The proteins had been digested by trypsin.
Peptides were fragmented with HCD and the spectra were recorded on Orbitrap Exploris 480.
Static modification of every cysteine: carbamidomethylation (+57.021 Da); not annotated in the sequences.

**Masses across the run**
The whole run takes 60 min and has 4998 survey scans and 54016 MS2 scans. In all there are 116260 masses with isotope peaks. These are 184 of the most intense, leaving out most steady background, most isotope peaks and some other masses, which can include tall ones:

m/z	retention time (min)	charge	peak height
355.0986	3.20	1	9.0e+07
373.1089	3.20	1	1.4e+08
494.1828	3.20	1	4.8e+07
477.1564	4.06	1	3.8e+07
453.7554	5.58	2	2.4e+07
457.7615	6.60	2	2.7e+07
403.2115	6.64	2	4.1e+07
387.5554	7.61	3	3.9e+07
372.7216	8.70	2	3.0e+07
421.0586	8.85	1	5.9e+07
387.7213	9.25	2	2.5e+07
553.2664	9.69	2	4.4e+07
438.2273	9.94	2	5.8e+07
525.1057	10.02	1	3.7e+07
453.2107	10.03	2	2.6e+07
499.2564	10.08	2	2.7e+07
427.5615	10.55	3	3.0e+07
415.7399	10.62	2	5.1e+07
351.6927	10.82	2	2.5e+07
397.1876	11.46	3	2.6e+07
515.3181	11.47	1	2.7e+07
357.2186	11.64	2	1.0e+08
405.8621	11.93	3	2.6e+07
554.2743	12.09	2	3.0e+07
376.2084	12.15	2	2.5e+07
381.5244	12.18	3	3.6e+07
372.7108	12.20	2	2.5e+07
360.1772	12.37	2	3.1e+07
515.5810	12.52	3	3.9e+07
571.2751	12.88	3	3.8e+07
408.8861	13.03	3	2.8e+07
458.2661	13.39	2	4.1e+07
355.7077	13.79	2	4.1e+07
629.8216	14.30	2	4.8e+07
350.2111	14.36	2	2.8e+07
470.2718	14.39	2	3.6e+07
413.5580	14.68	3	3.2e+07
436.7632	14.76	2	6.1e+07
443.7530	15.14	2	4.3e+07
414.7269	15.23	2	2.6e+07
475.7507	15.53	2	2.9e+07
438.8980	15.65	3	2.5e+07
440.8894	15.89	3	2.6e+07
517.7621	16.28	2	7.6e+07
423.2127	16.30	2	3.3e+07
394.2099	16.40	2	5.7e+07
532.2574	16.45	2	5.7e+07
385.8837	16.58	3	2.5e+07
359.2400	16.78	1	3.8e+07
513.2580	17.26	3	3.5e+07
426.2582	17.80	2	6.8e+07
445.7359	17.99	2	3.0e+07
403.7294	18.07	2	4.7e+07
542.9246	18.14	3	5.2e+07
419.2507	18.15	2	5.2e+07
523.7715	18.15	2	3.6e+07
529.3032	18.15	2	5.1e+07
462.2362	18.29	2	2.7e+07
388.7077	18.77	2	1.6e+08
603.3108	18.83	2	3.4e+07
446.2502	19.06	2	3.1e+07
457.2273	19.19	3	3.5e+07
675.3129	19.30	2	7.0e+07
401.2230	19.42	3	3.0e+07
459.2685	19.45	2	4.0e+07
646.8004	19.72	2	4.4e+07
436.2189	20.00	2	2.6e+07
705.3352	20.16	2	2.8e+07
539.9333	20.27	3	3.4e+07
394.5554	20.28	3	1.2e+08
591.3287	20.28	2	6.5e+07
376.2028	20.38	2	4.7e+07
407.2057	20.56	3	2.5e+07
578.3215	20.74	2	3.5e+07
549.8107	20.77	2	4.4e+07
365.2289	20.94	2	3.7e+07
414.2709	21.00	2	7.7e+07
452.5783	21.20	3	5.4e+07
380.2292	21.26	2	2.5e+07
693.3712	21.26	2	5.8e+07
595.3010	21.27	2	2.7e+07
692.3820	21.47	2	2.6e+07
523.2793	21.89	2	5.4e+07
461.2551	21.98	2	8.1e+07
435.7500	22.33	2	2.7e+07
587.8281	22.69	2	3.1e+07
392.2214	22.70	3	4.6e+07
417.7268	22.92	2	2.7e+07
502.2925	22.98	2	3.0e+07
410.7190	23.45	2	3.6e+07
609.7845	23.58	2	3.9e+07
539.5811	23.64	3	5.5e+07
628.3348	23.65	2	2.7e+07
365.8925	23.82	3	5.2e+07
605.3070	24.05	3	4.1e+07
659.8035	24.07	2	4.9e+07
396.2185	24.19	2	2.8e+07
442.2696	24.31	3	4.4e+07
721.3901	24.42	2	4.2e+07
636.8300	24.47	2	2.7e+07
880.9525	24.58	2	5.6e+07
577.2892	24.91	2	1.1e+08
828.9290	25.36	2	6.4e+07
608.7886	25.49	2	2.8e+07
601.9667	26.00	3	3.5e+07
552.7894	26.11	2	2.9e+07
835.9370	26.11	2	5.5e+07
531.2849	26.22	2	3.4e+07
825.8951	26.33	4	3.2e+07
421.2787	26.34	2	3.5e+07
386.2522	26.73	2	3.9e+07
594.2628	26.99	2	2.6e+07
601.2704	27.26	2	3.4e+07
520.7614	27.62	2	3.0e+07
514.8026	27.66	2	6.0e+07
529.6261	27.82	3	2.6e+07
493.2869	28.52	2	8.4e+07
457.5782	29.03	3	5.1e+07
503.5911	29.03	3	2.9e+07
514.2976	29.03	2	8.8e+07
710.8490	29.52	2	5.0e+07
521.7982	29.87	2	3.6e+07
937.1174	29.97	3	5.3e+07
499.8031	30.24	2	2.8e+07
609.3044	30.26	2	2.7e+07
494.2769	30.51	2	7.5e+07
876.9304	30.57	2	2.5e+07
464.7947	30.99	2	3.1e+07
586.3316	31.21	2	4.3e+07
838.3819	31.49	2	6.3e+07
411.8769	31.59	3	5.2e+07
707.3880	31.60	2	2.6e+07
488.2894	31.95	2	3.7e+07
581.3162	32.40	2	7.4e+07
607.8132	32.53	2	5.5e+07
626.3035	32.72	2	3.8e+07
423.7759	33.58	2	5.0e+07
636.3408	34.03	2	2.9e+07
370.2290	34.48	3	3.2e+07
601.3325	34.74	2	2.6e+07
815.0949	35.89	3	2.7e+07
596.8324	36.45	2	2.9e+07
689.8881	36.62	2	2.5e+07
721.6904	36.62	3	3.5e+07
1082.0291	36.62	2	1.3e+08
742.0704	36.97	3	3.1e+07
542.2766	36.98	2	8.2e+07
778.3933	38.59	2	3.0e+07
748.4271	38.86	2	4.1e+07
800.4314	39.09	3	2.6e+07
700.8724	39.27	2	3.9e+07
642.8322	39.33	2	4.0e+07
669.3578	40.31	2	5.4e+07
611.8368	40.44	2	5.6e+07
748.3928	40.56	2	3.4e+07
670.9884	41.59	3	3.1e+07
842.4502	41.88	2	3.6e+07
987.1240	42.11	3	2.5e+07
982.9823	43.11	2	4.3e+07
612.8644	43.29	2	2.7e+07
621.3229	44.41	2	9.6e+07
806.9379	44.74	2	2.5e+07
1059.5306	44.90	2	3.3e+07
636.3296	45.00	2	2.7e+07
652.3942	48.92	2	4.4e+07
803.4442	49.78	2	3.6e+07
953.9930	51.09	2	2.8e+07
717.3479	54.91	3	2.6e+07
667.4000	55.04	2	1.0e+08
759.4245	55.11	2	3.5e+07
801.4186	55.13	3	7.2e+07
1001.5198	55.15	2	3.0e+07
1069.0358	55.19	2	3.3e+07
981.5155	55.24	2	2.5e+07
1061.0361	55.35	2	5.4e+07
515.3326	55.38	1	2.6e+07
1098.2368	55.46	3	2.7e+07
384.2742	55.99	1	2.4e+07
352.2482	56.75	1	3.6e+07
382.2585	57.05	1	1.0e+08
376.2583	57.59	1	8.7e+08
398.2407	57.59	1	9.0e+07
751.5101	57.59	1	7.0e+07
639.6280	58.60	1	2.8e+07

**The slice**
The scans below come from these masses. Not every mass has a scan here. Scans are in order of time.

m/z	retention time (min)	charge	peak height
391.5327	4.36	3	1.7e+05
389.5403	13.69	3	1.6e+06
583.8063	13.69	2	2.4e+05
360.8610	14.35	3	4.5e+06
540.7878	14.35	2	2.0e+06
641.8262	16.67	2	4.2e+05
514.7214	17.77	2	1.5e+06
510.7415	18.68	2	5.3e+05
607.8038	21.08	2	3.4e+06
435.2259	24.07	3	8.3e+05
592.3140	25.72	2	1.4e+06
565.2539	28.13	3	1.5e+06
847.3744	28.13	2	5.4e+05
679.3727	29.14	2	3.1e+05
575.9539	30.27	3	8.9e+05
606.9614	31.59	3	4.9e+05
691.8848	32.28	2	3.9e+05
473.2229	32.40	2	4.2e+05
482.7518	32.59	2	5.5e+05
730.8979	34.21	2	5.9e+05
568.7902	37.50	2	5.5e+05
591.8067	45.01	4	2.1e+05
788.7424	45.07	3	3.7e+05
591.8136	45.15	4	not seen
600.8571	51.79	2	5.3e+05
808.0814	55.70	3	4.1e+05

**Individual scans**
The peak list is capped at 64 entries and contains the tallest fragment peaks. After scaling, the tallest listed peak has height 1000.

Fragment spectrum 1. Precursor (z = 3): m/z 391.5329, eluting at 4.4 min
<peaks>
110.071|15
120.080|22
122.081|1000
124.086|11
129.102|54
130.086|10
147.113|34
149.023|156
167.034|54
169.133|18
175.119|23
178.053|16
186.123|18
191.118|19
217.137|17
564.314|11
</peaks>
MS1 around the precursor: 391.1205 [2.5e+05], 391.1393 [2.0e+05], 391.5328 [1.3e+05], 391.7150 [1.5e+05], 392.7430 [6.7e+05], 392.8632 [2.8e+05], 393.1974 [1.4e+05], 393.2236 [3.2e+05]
Sequences that fit:
1. IMSSAQDHKR (prob. 0.60)
Identified fragments: y1 = 175.119 | a2 = 217.137 | imm H = 110.071

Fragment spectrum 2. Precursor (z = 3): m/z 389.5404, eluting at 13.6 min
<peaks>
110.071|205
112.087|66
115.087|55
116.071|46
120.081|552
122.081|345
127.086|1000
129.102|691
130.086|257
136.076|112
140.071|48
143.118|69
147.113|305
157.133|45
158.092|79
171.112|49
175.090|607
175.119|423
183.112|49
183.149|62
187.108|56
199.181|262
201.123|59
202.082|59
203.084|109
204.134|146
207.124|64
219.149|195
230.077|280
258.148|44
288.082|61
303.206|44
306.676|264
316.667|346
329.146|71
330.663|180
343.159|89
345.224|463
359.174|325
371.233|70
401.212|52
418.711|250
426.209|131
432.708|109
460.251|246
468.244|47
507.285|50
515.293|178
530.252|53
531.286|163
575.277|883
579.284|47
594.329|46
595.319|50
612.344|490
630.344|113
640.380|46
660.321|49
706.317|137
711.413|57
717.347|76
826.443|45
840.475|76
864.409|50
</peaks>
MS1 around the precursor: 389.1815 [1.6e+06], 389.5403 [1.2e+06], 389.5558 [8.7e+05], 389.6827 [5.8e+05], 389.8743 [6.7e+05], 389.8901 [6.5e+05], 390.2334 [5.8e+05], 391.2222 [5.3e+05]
Sequences that fit:
1. DTSDLKGFVGK (prob. 0.98)
Identified fragments: y1-H2O = 129.102 | imm F = 120.081 | b7 2+ = 359.174 | y1 = 147.113 | y1-NH3 = 130.086 | b6 2+ = 330.663 | y2 = 204.134 | b8 2+ = 432.708 | b7 = 717.347 | y2-NH3 = 187.108 | b8 = 864.409 | b6 = 660.321 | y3 = 303.206

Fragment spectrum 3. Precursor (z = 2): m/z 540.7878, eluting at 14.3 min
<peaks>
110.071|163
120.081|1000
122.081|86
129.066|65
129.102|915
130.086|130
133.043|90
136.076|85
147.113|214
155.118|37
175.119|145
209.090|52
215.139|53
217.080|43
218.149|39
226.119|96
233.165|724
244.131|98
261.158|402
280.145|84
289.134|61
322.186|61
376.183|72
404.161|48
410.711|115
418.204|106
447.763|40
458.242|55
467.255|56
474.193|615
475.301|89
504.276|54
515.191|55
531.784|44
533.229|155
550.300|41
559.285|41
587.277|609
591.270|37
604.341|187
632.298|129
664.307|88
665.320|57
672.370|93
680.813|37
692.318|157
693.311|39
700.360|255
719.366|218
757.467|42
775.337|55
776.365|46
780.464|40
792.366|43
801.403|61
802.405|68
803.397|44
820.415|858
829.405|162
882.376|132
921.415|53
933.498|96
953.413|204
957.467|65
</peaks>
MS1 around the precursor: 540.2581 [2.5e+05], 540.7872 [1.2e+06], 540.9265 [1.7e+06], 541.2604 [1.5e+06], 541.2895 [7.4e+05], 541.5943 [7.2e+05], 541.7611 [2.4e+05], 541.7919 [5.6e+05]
Sequences that fit:
1. FLTDETARK (prob. 0.99)
Identified fragments: imm F = 120.081 | y1-H2O = 129.102 | y7 = 820.415 | a2 = 233.165 | b2 = 261.158 | y6 = 719.366 | y1 = 147.113 | y5 = 604.341 | y1-NH3 = 130.086 | y7 2+ = 410.711 | y8 = 933.498 | y4 = 475.301 | y7-H2O = 802.405 | y8 2+ = 467.255 | int. LT = 215.139 | p-H2O 2+ = 531.784 | int. TD = 217.080

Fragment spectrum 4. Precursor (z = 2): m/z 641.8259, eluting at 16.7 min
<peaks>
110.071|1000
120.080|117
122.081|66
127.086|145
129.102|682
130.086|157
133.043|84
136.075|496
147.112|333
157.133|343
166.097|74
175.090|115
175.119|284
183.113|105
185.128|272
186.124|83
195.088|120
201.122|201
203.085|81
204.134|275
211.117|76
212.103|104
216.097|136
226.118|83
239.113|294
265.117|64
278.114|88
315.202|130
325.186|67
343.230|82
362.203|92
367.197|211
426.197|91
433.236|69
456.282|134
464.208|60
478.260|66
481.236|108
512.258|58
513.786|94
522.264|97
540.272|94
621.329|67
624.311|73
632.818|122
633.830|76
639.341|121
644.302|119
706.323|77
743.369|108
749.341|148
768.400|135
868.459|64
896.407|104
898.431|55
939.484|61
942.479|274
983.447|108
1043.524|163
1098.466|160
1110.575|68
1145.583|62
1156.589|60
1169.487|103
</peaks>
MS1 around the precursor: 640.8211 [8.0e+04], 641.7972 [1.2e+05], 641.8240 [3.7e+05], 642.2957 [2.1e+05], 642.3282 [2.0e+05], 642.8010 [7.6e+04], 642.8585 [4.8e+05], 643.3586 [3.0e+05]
Sequences that fit:
1. HTTTVVYNYGK (prob. 0.99)
Identified fragments: imm H = 110.071 | y1-H2O = 129.102 | imm Y = 136.075 | y1 = 147.112 | b2 = 239.113 | y2 = 204.134 | y3 = 367.197 | y1-NH3 = 130.086 | p-H2O 2+ = 632.818 | b6 = 639.341 | y5 = 644.302 | y4 = 481.236 | y6 = 743.369 | b5-H2O = 522.264 | b5 = 540.272 | y2-H2O = 186.124 | a2 = 211.117 | b6-H2O = 621.329 | y10 = 1145.583 | y4-NH3 = 464.208 | b8-H2O = 898.431

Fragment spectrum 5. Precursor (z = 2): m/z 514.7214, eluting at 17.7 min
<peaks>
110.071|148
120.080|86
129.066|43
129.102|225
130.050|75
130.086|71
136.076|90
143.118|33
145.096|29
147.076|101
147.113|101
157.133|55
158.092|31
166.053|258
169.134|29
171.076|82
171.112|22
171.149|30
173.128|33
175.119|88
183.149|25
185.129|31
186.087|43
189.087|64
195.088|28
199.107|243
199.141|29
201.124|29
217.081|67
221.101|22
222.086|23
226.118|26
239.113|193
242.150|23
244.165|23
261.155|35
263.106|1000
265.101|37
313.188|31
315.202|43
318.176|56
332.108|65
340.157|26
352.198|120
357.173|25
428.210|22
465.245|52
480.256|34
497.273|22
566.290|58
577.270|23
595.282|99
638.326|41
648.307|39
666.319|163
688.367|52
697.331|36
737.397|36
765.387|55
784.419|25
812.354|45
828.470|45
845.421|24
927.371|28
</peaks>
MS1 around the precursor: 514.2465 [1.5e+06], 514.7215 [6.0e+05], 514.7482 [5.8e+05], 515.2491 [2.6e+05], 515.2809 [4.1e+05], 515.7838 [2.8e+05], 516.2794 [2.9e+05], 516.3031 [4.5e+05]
Sequences that fit:
1. TDDMTFGNK (prob. 0.99)
Identified fragments: y1-H2O = 129.102 | y1 = 147.113 | imm F = 120.080 | y1-NH3 = 130.086 | b2 = 217.081 | b3 = 332.108 | a2 = 189.087 | y5 = 566.290 | y3 = 318.176 | y4 = 465.245 | y7 = 812.354 | y6 = 697.331 | y2 = 261.155 | y8 = 927.371

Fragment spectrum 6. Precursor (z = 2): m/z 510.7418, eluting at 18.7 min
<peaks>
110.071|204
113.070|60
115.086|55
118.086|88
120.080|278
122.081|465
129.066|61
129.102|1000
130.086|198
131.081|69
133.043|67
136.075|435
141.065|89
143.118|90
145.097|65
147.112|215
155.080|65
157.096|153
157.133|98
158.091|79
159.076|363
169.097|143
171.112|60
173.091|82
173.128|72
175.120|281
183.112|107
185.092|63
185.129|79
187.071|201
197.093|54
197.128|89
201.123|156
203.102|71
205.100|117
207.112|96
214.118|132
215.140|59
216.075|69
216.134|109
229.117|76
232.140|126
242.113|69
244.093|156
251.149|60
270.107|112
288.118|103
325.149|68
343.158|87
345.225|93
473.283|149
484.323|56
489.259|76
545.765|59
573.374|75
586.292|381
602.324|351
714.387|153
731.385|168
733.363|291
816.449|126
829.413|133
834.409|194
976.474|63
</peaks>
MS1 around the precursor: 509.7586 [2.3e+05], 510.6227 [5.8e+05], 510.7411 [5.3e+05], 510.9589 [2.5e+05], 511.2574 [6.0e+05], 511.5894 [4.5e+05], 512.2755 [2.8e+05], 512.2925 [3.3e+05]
Sequences that fit:
1. DATMEQLGR (prob. 0.99)
Identified fragments: a2 = 159.076 | y5 = 602.324 | y6 = 733.363 | y1 = 175.120 | b2 = 187.071 | y7 = 834.409 | y4 = 473.283 | y2 = 232.140 | b3-H2O = 270.107 | b3 = 288.118 | y3 = 345.225 | y1-NH3 = 158.091
Likely interfering peptide: VNEVNFDKPENAR/3 at m/z 511.26, with b2 = 214.118 | b3 = 343.158 | y5 = 586.292 | y6 = 714.387 | y7 = 829.413

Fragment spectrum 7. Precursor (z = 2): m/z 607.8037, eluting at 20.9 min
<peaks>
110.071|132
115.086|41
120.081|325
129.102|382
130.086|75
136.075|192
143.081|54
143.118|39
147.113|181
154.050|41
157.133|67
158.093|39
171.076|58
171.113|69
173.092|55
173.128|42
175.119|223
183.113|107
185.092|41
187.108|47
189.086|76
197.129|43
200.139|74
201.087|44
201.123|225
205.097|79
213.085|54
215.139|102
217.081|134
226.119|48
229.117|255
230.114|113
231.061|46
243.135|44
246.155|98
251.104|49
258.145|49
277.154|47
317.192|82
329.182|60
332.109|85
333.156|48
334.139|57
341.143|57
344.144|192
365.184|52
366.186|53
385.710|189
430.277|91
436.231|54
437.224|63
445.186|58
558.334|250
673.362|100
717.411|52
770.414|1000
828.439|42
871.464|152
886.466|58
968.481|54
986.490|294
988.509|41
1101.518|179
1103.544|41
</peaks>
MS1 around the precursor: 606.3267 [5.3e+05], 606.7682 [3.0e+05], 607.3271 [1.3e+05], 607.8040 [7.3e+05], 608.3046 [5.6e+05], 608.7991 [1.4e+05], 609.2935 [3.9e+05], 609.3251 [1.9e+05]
Sequences that fit:
1. LDDTPDQLAAR (prob. 0.99)
Identified fragments: y7 = 770.414 | y9 = 986.490 | b2 = 229.117 | y5 = 558.334 | a2 = 201.123 | y1 = 175.119 | b3 = 344.144 | y7 2+ = 385.710 | y10 = 1101.518 | y8 = 871.464 | int. DT = 217.081 | y6 = 673.362 | y2 = 246.155 | y4 = 430.277 | int. DDT = 332.109 | y3 = 317.192 | int. DT-CO = 189.086 | b4 = 445.186 | int. PDQ = 341.143 | int. PD = 213.085 | y9-H2O = 968.481 | int. AA = 143.081 | y8 2+ = 436.231 | int. DD = 231.061 | int. PD-CO = 185.092 | int. AA-CO = 115.086 | y1-NH3 = 158.093

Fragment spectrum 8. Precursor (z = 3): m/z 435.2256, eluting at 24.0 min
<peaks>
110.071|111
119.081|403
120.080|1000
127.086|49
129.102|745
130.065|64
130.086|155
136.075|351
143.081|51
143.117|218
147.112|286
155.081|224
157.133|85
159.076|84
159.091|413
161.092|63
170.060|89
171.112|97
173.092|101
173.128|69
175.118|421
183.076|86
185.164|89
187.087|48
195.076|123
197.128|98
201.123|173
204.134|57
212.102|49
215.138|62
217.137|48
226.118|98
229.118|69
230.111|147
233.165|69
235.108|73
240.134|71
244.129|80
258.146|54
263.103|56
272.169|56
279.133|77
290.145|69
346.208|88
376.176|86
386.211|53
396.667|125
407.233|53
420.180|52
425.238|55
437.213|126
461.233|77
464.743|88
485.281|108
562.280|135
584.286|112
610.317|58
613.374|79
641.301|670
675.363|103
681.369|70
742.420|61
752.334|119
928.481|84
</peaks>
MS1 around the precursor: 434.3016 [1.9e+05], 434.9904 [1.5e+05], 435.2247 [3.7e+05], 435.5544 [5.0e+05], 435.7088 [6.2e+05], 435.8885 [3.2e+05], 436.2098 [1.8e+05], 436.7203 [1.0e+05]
Sequences that fit:
1. FDIDAEKVNPR (prob. 0.99)
Identified fragments: imm F = 120.080 | y1 = 175.118 | y4 = 485.281 | y8 2+ = 464.743 | y8 = 928.481 | y5 = 613.374 | a2 = 235.108 | y6 = 742.420 | y2 = 272.169 | b2 = 263.103 | y7 2+ = 407.233 | y3 = 386.211

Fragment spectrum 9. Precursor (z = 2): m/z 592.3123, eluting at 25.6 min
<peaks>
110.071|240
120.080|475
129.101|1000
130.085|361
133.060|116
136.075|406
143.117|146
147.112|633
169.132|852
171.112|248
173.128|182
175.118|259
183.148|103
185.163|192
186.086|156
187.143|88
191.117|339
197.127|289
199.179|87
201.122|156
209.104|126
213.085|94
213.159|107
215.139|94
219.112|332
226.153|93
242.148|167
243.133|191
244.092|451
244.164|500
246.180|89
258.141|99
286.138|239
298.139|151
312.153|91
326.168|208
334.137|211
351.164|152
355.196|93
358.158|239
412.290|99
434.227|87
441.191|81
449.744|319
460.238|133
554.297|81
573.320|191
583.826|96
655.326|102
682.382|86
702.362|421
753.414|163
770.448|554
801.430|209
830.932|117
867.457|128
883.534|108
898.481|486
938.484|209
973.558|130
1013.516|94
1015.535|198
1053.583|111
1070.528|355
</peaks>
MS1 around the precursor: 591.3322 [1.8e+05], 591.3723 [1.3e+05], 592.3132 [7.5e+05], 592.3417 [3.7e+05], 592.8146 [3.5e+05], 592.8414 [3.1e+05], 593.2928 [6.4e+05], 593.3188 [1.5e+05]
Sequences that fit:
1. IGDPVELSEPK (prob. 0.99)
Identified fragments: y1-H2O = 129.101 | y1 = 147.112 | y2 = 244.164 | y8 = 898.481 | y6 = 702.362 | y1-NH3 = 130.085 | y10 = 1070.528 | y8 2+ = 449.744 | b2 = 171.112 | b3 = 286.138 | y7 = 801.430 | int. PVE = 326.168 | y5 = 573.320 | a2 = 143.117 | y4 = 460.238 | int. PVELSE = 655.326 | a3 = 258.141 | y9 = 1013.516 | y2-H2O = 226.153 | y3-H2O = 355.196 | int. DPV = 312.153 | int. DPVE = 441.191

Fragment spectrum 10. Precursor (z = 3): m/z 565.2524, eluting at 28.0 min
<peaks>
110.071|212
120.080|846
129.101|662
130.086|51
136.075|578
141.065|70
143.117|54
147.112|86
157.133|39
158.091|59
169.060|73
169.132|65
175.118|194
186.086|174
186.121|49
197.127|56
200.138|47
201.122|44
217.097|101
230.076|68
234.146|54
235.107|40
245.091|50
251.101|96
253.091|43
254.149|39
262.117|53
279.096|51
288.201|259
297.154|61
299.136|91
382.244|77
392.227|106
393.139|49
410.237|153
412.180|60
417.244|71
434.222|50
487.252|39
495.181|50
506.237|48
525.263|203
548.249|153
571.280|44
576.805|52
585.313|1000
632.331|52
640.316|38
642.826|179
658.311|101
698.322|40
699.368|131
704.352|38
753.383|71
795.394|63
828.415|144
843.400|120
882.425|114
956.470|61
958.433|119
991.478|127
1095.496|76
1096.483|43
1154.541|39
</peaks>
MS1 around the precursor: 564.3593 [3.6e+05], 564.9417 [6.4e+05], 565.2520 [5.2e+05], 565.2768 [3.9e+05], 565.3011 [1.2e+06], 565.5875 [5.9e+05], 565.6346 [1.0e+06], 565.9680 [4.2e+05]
Sequences that fit:
1. FNDYYYGISHAESK (prob. 0.99)
Identified fragments: imm F = 120.080 | y1-H2O = 129.101 | imm Y = 136.075 | imm H = 110.071 | y8 = 828.415 | y9 = 991.478 | y6 = 658.311 | y1 = 147.112 | y7-H2O = 753.383 | y2 = 234.146 | b2 = 262.117 | y1-NH3 = 130.086 | y4 = 434.222 | b2-NH3 = 245.091 | int. NDY = 393.139 | y5 = 571.280 | y10 = 1154.541

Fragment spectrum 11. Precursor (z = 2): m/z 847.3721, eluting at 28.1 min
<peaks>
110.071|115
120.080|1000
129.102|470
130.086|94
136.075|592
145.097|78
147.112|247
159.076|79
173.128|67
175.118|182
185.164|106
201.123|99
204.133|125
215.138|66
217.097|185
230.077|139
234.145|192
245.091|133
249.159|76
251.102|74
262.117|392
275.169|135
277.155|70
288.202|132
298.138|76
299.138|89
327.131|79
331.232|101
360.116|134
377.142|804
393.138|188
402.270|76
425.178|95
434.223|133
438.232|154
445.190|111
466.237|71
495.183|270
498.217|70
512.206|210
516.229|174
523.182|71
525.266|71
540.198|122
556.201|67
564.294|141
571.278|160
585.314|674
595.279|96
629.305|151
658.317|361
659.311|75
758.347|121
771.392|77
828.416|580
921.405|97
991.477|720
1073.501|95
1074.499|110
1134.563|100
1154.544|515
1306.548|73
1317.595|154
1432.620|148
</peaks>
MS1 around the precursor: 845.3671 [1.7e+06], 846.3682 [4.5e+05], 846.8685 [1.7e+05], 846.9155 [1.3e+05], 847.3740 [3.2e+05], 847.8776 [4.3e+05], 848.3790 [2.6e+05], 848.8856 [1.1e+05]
The same neutral mass as scan 10, in a different charge state and at about the same time. Shared peaks include scan 10's y1, y2, y4, y5, y6, y8, y9 and y10.
Sequences that fit:
1. FNDYYYGISHAESK (prob. 0.90)
Identified fragments: imm F = 120.080 | b3 = 377.142 | y9 = 991.477 | imm Y = 136.075 | y8 = 828.416 | y10 = 1154.544 | y1-H2O = 129.102 | b2 = 262.117 | y6 = 658.317 | y1 = 147.112 | y2 = 234.145 | int. NDY = 393.138 | y5 = 571.278 | y11 = 1317.595 | y12 = 1432.620 | int. ND = 230.077 | b3-NH3 = 360.116 | y4 = 434.223 | b2-NH3 = 245.091 | b4 = 540.198 | imm H = 110.071 | int. IS = 201.123 | int. SHAE = 425.178 | y1-NH3 = 130.086 | int. YY-CO = 299.138 | int. YY = 327.131 | y7 = 771.392 | y11 2+ = 659.311 | b4-NH3 = 523.182 | int. IS-CO = 173.128 | int. NDYY = 556.201

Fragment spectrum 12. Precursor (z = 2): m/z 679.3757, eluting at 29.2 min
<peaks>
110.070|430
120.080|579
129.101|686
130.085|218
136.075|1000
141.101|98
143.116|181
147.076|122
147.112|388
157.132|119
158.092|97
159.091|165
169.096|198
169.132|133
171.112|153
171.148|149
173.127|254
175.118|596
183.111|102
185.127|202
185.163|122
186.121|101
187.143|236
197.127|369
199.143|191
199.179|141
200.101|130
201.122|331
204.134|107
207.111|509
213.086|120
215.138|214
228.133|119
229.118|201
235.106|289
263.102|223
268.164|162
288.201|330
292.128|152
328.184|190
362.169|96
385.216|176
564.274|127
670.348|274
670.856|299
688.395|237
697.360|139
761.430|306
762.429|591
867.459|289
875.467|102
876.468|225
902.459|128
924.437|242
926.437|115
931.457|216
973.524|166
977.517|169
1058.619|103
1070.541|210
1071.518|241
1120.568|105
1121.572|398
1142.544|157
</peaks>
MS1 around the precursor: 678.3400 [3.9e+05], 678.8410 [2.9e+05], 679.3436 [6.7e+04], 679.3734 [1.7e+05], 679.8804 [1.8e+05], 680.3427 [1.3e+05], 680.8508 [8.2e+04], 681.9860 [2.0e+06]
Sequences that fit:
1. RLDAVDGTIELR (prob. 0.90)
Identified fragments: y1 = 175.118 | y2 = 288.201 | p-NH3 2+ = 670.856 | b6 = 670.348 | y10-NH3 = 1071.518 | y6 = 688.395 | b10 = 1070.541 | b3 = 385.216 | y9 = 973.524 | y1-NH3 = 158.092
Likely interfering peptide: AYGSTNPYNLVR/2 at m/z 677.84, with b2 = 235.106 | b3 = 292.128 | y6 = 761.430 | y7 = 875.467 | y10 = 1120.568

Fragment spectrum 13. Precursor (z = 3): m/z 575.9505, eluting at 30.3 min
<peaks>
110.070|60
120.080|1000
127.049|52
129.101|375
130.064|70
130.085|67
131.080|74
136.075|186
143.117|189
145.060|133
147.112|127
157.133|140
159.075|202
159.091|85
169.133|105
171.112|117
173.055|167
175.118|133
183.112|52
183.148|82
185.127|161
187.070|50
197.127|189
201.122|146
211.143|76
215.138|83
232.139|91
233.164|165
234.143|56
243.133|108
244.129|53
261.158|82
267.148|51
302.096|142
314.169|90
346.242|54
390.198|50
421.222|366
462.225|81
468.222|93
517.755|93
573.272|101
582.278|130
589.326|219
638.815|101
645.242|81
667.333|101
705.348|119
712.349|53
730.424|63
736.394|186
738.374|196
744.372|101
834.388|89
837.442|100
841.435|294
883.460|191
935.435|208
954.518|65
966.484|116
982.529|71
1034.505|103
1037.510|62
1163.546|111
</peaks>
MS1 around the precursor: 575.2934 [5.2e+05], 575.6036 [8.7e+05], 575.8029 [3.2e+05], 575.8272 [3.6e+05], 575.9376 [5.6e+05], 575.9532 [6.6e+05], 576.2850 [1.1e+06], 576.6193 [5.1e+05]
Sequences that fit:
1. TGAQDGDVVFFGADKAK (prob. 0.99)
Identified fragments: imm F = 120.080 | y1-H2O = 129.101 | y6 = 589.326 | b2 = 159.075 | y8 = 883.460 | y7 = 736.394 | y2-NH3 = 201.122 | y1 = 147.112 | int. DVV = 314.169 | b7 = 645.242 | a2 = 131.080 | y9 = 982.529 | y1-NH3 = 130.085 | y3 = 346.242

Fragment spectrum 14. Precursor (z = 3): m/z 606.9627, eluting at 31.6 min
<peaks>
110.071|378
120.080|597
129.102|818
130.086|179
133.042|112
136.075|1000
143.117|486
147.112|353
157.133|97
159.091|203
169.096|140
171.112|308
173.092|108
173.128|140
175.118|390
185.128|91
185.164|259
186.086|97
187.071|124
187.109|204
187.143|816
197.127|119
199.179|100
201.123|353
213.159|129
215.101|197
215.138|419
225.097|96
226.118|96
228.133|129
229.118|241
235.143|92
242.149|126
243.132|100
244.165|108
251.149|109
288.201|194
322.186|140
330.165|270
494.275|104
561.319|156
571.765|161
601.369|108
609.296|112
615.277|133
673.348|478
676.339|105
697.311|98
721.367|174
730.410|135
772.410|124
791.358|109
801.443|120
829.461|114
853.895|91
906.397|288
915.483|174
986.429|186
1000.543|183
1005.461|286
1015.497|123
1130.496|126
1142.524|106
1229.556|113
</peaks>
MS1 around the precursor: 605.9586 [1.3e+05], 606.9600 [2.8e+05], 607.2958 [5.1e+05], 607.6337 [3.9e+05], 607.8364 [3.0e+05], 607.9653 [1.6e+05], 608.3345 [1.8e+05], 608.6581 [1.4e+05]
Sequences that fit:
1. VDIVYSHVDDDGVMVR (prob. 0.99)
Identified fragments: imm Y = 136.075 | y1 = 175.118 | imm H = 110.071 | y8 = 906.397 | y9 = 1005.461 | y6-NH3 2+ = 330.165 | a2 = 187.109 | b2 = 215.101 | y10 2+ = 571.765 | y5 = 561.319 | y11 2+ = 615.277 | y11 = 1229.556 | y7 = 791.358 | y10 = 1142.524 | y6 = 676.339

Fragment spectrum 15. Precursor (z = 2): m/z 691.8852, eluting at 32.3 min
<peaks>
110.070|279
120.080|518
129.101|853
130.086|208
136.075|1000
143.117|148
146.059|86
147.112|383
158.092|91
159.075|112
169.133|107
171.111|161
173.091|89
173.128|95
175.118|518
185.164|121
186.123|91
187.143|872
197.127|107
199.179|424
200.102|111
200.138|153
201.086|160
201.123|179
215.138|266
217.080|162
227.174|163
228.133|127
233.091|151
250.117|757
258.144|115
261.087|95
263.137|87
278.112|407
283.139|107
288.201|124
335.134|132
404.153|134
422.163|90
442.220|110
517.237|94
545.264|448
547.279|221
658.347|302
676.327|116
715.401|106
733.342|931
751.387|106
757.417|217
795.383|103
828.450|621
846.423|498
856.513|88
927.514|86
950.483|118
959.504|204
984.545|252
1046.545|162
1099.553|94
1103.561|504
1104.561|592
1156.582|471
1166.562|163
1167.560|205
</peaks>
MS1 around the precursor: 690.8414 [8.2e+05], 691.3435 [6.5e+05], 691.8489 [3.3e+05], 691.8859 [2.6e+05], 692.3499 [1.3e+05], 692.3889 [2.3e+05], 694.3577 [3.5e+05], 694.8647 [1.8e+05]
Sequences that fit:
1. ILGDGVAVIPSEGR (prob. 0.99)
Identified fragments: y8 = 828.450 | y1 = 175.118 | y12 = 1156.582 | y5 = 545.264 | a2 = 199.179 | y6 = 658.347 | y10 = 984.545 | y7 = 757.417 | b2 = 227.174 | int. GVA = 228.133 | y11 = 1099.553 | y1-NH3 = 158.092 | y9 = 927.514
Likely interfering peptide: NYGSLIGEATAER/2 at m/z 690.84, with b2 = 278.112 | b3 = 335.134 | b4 = 422.163 | y5 = 547.279 | y7 = 733.342 | y8 = 846.423 | y9 = 959.504 | y10 = 1046.545 | y11 = 1103.561

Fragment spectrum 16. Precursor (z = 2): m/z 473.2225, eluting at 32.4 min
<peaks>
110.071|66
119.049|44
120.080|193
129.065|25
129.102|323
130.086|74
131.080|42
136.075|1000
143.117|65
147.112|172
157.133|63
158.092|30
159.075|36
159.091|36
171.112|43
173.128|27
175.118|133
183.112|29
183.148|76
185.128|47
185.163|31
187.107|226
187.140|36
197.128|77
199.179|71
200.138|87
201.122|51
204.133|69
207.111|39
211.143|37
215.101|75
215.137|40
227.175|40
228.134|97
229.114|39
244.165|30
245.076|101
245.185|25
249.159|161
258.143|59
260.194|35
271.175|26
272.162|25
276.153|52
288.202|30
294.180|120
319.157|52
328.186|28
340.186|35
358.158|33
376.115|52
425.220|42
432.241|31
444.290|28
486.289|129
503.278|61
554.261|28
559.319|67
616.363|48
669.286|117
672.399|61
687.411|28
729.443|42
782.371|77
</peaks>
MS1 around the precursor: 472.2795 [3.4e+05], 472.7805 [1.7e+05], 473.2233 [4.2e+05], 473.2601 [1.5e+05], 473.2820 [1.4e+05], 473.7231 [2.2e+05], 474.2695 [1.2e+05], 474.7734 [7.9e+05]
Sequences that fit: no peptide assigned

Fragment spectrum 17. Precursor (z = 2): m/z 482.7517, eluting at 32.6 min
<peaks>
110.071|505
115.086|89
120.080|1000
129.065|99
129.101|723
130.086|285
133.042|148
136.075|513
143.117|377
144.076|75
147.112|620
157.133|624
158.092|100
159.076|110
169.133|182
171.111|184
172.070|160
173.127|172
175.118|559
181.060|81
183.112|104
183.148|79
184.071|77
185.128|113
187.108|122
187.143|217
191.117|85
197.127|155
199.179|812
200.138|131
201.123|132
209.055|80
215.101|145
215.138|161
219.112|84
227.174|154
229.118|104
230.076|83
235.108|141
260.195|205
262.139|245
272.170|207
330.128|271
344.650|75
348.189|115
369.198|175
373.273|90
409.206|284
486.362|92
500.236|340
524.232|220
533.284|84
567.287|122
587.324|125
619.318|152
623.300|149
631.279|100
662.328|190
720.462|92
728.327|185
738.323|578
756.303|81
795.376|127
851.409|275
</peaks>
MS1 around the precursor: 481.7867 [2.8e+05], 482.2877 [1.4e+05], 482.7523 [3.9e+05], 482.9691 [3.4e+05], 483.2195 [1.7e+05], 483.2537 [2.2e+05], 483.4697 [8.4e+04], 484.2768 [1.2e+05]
Sequences that fit:
1. LLDVDFDK (prob. 0.99)
Identified fragments: imm F = 120.080 | a2 = 199.179 | y1-H2O = 129.101 | y1 = 147.112 | y6 = 738.323 | y1-NH3 = 130.086 | y3 = 409.206 | y7 = 851.409 | int. DVD = 330.128 | y2 = 262.139 | y4 = 524.232 | b2 = 227.174 | y5 = 623.300
Likely interfering peptide: AICESLHEFNPMMGHR/4 at m/z 482.97, with y1 = 175.118 | b2 = 185.128 | y3 = 369.198 | y4 = 500.236 | y5 = 631.279 | y6 = 728.327

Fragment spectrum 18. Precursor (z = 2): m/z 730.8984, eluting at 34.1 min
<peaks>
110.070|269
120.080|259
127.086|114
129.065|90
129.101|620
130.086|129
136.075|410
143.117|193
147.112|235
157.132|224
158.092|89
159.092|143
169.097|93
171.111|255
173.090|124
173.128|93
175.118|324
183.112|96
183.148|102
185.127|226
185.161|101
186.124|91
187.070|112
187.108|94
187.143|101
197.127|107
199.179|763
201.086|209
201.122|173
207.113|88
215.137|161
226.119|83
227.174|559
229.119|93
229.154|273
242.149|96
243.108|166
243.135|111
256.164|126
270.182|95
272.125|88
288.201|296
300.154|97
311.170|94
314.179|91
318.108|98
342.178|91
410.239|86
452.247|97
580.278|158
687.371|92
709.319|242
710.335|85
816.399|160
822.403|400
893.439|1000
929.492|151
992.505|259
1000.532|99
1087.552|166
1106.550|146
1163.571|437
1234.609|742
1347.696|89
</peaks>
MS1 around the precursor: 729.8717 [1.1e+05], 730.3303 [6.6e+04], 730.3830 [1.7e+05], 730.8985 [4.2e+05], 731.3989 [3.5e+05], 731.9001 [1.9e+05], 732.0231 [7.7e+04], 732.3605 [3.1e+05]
Sequences that fit:
1. ILAGNVALENSGFR (prob. 0.99)
Identified fragments: y8 = 893.439 | a2 = 199.179 | y12 = 1234.609 | b2 = 227.174 | y11 = 1163.571 | y7 = 822.403 | y1 = 175.118 | imm F = 120.080 | y9 = 992.505 | int. VA = 171.111 | y6 = 709.319 | int. LA = 185.127 | int. LA-CO = 157.132 | int. VA-CO = 143.117 | int. AGN = 243.108 | y5 = 580.278 | y10 = 1106.550 | b5-NH3 = 452.247 | int. LAG = 242.149 | int. AG = 129.065 | y13 = 1347.696 | y1-NH3 = 158.092

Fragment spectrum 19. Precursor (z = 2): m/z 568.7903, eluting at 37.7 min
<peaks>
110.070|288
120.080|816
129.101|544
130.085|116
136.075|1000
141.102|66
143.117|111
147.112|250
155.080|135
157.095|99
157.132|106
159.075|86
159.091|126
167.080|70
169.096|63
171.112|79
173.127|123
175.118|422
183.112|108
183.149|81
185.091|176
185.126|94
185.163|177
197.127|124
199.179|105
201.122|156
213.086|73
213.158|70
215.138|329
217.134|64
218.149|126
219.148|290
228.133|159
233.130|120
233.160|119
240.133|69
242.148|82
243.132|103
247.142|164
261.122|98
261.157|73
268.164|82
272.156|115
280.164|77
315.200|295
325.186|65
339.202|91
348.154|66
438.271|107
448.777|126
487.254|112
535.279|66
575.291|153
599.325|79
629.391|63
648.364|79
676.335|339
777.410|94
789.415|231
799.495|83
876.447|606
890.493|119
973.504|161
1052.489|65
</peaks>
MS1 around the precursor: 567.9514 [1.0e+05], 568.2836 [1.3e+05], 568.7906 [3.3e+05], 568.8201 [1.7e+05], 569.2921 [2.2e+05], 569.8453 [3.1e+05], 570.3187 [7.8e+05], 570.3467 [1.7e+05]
Sequences that fit:
1. YPSLTWVDR (prob. 0.99)
Identified fragments: imm Y = 136.075 | y7 = 876.447 | y1 = 175.118 | y5 = 676.335 | y6 = 789.415 | y8 = 973.504 | y4 = 575.291 | imm W = 159.091 | a2 = 233.130 | y8 2+ = 487.254 | b2 = 261.122 | b3 = 348.154
Likely interfering peptide: VFIELGYPAK/2 at m/z 568.82, with y1 = 147.112 | y2 = 218.149 | b2 = 247.142 | y3 = 315.200 | y5 = 535.279 | y6 = 648.364 | y7 = 777.410 | y8 = 890.493

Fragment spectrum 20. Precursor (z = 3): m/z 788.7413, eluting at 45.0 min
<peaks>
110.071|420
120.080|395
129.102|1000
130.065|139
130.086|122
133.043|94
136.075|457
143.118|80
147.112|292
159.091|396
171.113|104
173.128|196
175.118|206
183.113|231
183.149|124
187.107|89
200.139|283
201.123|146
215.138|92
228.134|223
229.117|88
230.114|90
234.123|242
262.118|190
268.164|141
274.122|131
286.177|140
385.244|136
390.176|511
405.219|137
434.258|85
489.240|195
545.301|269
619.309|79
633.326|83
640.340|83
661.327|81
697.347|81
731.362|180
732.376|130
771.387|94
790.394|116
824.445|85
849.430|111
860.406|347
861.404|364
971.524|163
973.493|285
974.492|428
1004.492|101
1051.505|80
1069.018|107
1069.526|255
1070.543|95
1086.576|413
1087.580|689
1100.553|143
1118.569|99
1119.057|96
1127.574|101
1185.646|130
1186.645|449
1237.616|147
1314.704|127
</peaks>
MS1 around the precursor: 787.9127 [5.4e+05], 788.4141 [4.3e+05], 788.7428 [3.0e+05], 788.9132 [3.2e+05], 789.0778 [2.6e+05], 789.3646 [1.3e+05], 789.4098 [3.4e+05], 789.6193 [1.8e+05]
Sequences that fit:
1. KVEGDLTLAAEHEFGVYASTVK (prob. 0.90)
Identified fragments: y1-H2O = 129.102 | imm Y = 136.075 | imm H = 110.071 | imm F = 120.080 | y1 = 147.112 | y20 2+ iso1 = 1069.526 | y9 = 971.524 | y11 = 1237.616 | y10 = 1100.553 | y1-NH3 = 130.086 | b15-H2O 2+ = 790.394 | y20 2+ = 1069.018 | b11 = 1127.574 | y19 2+ = 1004.492 | y4 = 434.258 | y8 = 824.445 | b13 2+ = 697.347 | b20-NH3 2+ = 1051.505 | y11 2+ = 619.309
Likely interfering peptide: NFQVLIEADGLAER/2 at m/z 787.91, with y1 = 175.118 | b2 = 262.118 | b3 = 390.176 | b4 = 489.240 | y5 = 545.301 | y7 = 731.362 | y8 = 860.406 | y9 = 973.493 | y10 = 1086.576 | y11 = 1185.646

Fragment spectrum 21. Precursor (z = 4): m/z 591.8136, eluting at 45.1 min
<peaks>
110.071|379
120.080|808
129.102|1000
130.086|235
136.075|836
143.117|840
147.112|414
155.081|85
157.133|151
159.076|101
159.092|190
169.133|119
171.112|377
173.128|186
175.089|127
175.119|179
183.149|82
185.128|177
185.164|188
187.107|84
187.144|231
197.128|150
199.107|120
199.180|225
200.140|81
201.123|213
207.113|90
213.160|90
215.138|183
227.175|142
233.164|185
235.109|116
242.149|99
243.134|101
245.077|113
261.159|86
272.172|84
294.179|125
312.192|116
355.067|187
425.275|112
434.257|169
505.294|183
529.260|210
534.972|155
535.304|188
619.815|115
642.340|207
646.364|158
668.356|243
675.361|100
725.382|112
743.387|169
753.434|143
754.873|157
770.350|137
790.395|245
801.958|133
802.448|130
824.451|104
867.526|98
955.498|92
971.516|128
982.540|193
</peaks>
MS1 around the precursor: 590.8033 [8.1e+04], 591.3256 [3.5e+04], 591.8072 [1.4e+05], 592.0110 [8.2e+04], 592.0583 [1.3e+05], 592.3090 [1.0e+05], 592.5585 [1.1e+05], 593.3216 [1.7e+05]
The same neutral mass as scan 20, at another charge and at about the same time. Recurring here: that scan's y1, y4, y8 and y9.
Sequences that fit:
1. KVEGDLTLAAEHEFGVYASTVK (prob. 0.90)
Identified fragments: y1-H2O = 129.102 | imm Y = 136.075 | imm F = 120.080 | y1 = 147.112 | imm H = 110.071 | b15-H2O 2+ = 790.395 | y6 = 668.356 | y1-NH3 = 130.086 | b5 = 529.260 | b6 = 642.340 | y5 = 505.294 | y4 = 434.257 | b7 = 743.387 | y14 2+ = 754.873 | y9 = 971.516 | b4-NH3 2+ = 199.107 | b7-H2O = 725.382 | y8 = 824.451

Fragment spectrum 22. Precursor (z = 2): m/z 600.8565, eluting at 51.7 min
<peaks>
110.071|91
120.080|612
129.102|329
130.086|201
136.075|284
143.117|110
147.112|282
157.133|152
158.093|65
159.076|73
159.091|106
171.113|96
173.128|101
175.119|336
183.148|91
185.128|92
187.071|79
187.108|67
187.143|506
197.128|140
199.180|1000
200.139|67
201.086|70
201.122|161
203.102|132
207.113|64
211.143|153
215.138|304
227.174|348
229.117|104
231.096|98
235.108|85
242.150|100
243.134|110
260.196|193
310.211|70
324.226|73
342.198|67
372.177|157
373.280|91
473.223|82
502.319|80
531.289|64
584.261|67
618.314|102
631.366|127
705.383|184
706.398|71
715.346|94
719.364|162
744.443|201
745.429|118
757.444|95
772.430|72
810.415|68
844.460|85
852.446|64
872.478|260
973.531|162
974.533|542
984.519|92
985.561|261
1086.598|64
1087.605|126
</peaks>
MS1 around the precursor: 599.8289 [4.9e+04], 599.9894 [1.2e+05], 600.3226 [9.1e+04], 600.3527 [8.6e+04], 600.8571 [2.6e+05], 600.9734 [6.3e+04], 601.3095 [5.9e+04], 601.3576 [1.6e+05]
Sequences that fit:
1. LLTELEEILK (prob. 0.99)
Identified fragments: a2 = 199.180 | y8 = 974.533 | b2 = 227.174 | y1-H2O = 129.102 | y1 = 147.112 | y6 = 744.443 | y1-NH3 = 130.086 | y2 = 260.196 | int. ELE = 372.177 | y5 = 631.366 | y9 = 1087.605 | y3 = 373.280 | int. TELE = 473.223 | y4 = 502.319 | b3-H2O = 310.211 | b7-H2O = 810.415

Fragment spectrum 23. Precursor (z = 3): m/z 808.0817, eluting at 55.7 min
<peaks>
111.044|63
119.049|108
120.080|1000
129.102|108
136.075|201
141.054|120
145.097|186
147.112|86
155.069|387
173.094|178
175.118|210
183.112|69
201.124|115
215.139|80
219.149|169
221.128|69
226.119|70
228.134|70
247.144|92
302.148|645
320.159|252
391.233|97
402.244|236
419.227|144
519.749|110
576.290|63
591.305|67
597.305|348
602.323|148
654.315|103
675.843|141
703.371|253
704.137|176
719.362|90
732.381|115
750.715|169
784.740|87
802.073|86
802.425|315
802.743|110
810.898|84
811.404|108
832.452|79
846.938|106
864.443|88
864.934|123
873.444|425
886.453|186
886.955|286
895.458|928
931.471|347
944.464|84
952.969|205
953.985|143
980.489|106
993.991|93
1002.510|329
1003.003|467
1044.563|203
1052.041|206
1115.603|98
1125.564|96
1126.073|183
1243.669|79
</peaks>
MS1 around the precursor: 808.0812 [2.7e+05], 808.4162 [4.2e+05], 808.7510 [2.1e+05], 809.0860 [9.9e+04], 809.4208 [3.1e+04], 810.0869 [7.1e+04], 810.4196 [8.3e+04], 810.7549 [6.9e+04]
Sequences that fit: unknown

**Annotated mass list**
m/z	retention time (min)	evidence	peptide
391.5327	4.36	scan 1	IMSSAQDHKR (uncertain)
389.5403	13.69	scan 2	DTSDLKGFVGK
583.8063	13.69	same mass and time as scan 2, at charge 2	DTSDLKGFVGK
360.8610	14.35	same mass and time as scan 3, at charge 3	FLTDETARK
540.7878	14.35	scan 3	FLTDETARK
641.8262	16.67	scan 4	HTTTVVYNYGK
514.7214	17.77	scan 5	TDDMTFGNK
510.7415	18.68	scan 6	DATMEQLGR
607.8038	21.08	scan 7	LDDTPDQLAAR
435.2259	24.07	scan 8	FDIDAEKVNPR
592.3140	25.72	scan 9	IGDPVELSEPK
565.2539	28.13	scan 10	FNDYYYGISHAESK
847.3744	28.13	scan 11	FNDYYYGISHAESK
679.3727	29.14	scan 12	RLDAVDGTIELR
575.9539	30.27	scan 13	TGAQDGDVVFFGADKAK
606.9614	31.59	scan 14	VDIVYSHVDDDGVMVR
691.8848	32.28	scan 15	ILGDGVAVIPSEGR
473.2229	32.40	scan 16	unknown
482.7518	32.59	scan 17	LLDVDFDK
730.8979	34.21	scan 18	ILAGNVALENSGFR
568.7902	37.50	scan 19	YPSLTWVDR
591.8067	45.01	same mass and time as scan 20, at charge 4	KVEGDLTLAAEHEFGVYASTVK
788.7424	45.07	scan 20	KVEGDLTLAAEHEFGVYASTVK
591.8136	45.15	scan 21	KVEGDLTLAAEHEFGVYASTVK
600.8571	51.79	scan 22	LLTELEEILK
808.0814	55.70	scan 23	unknown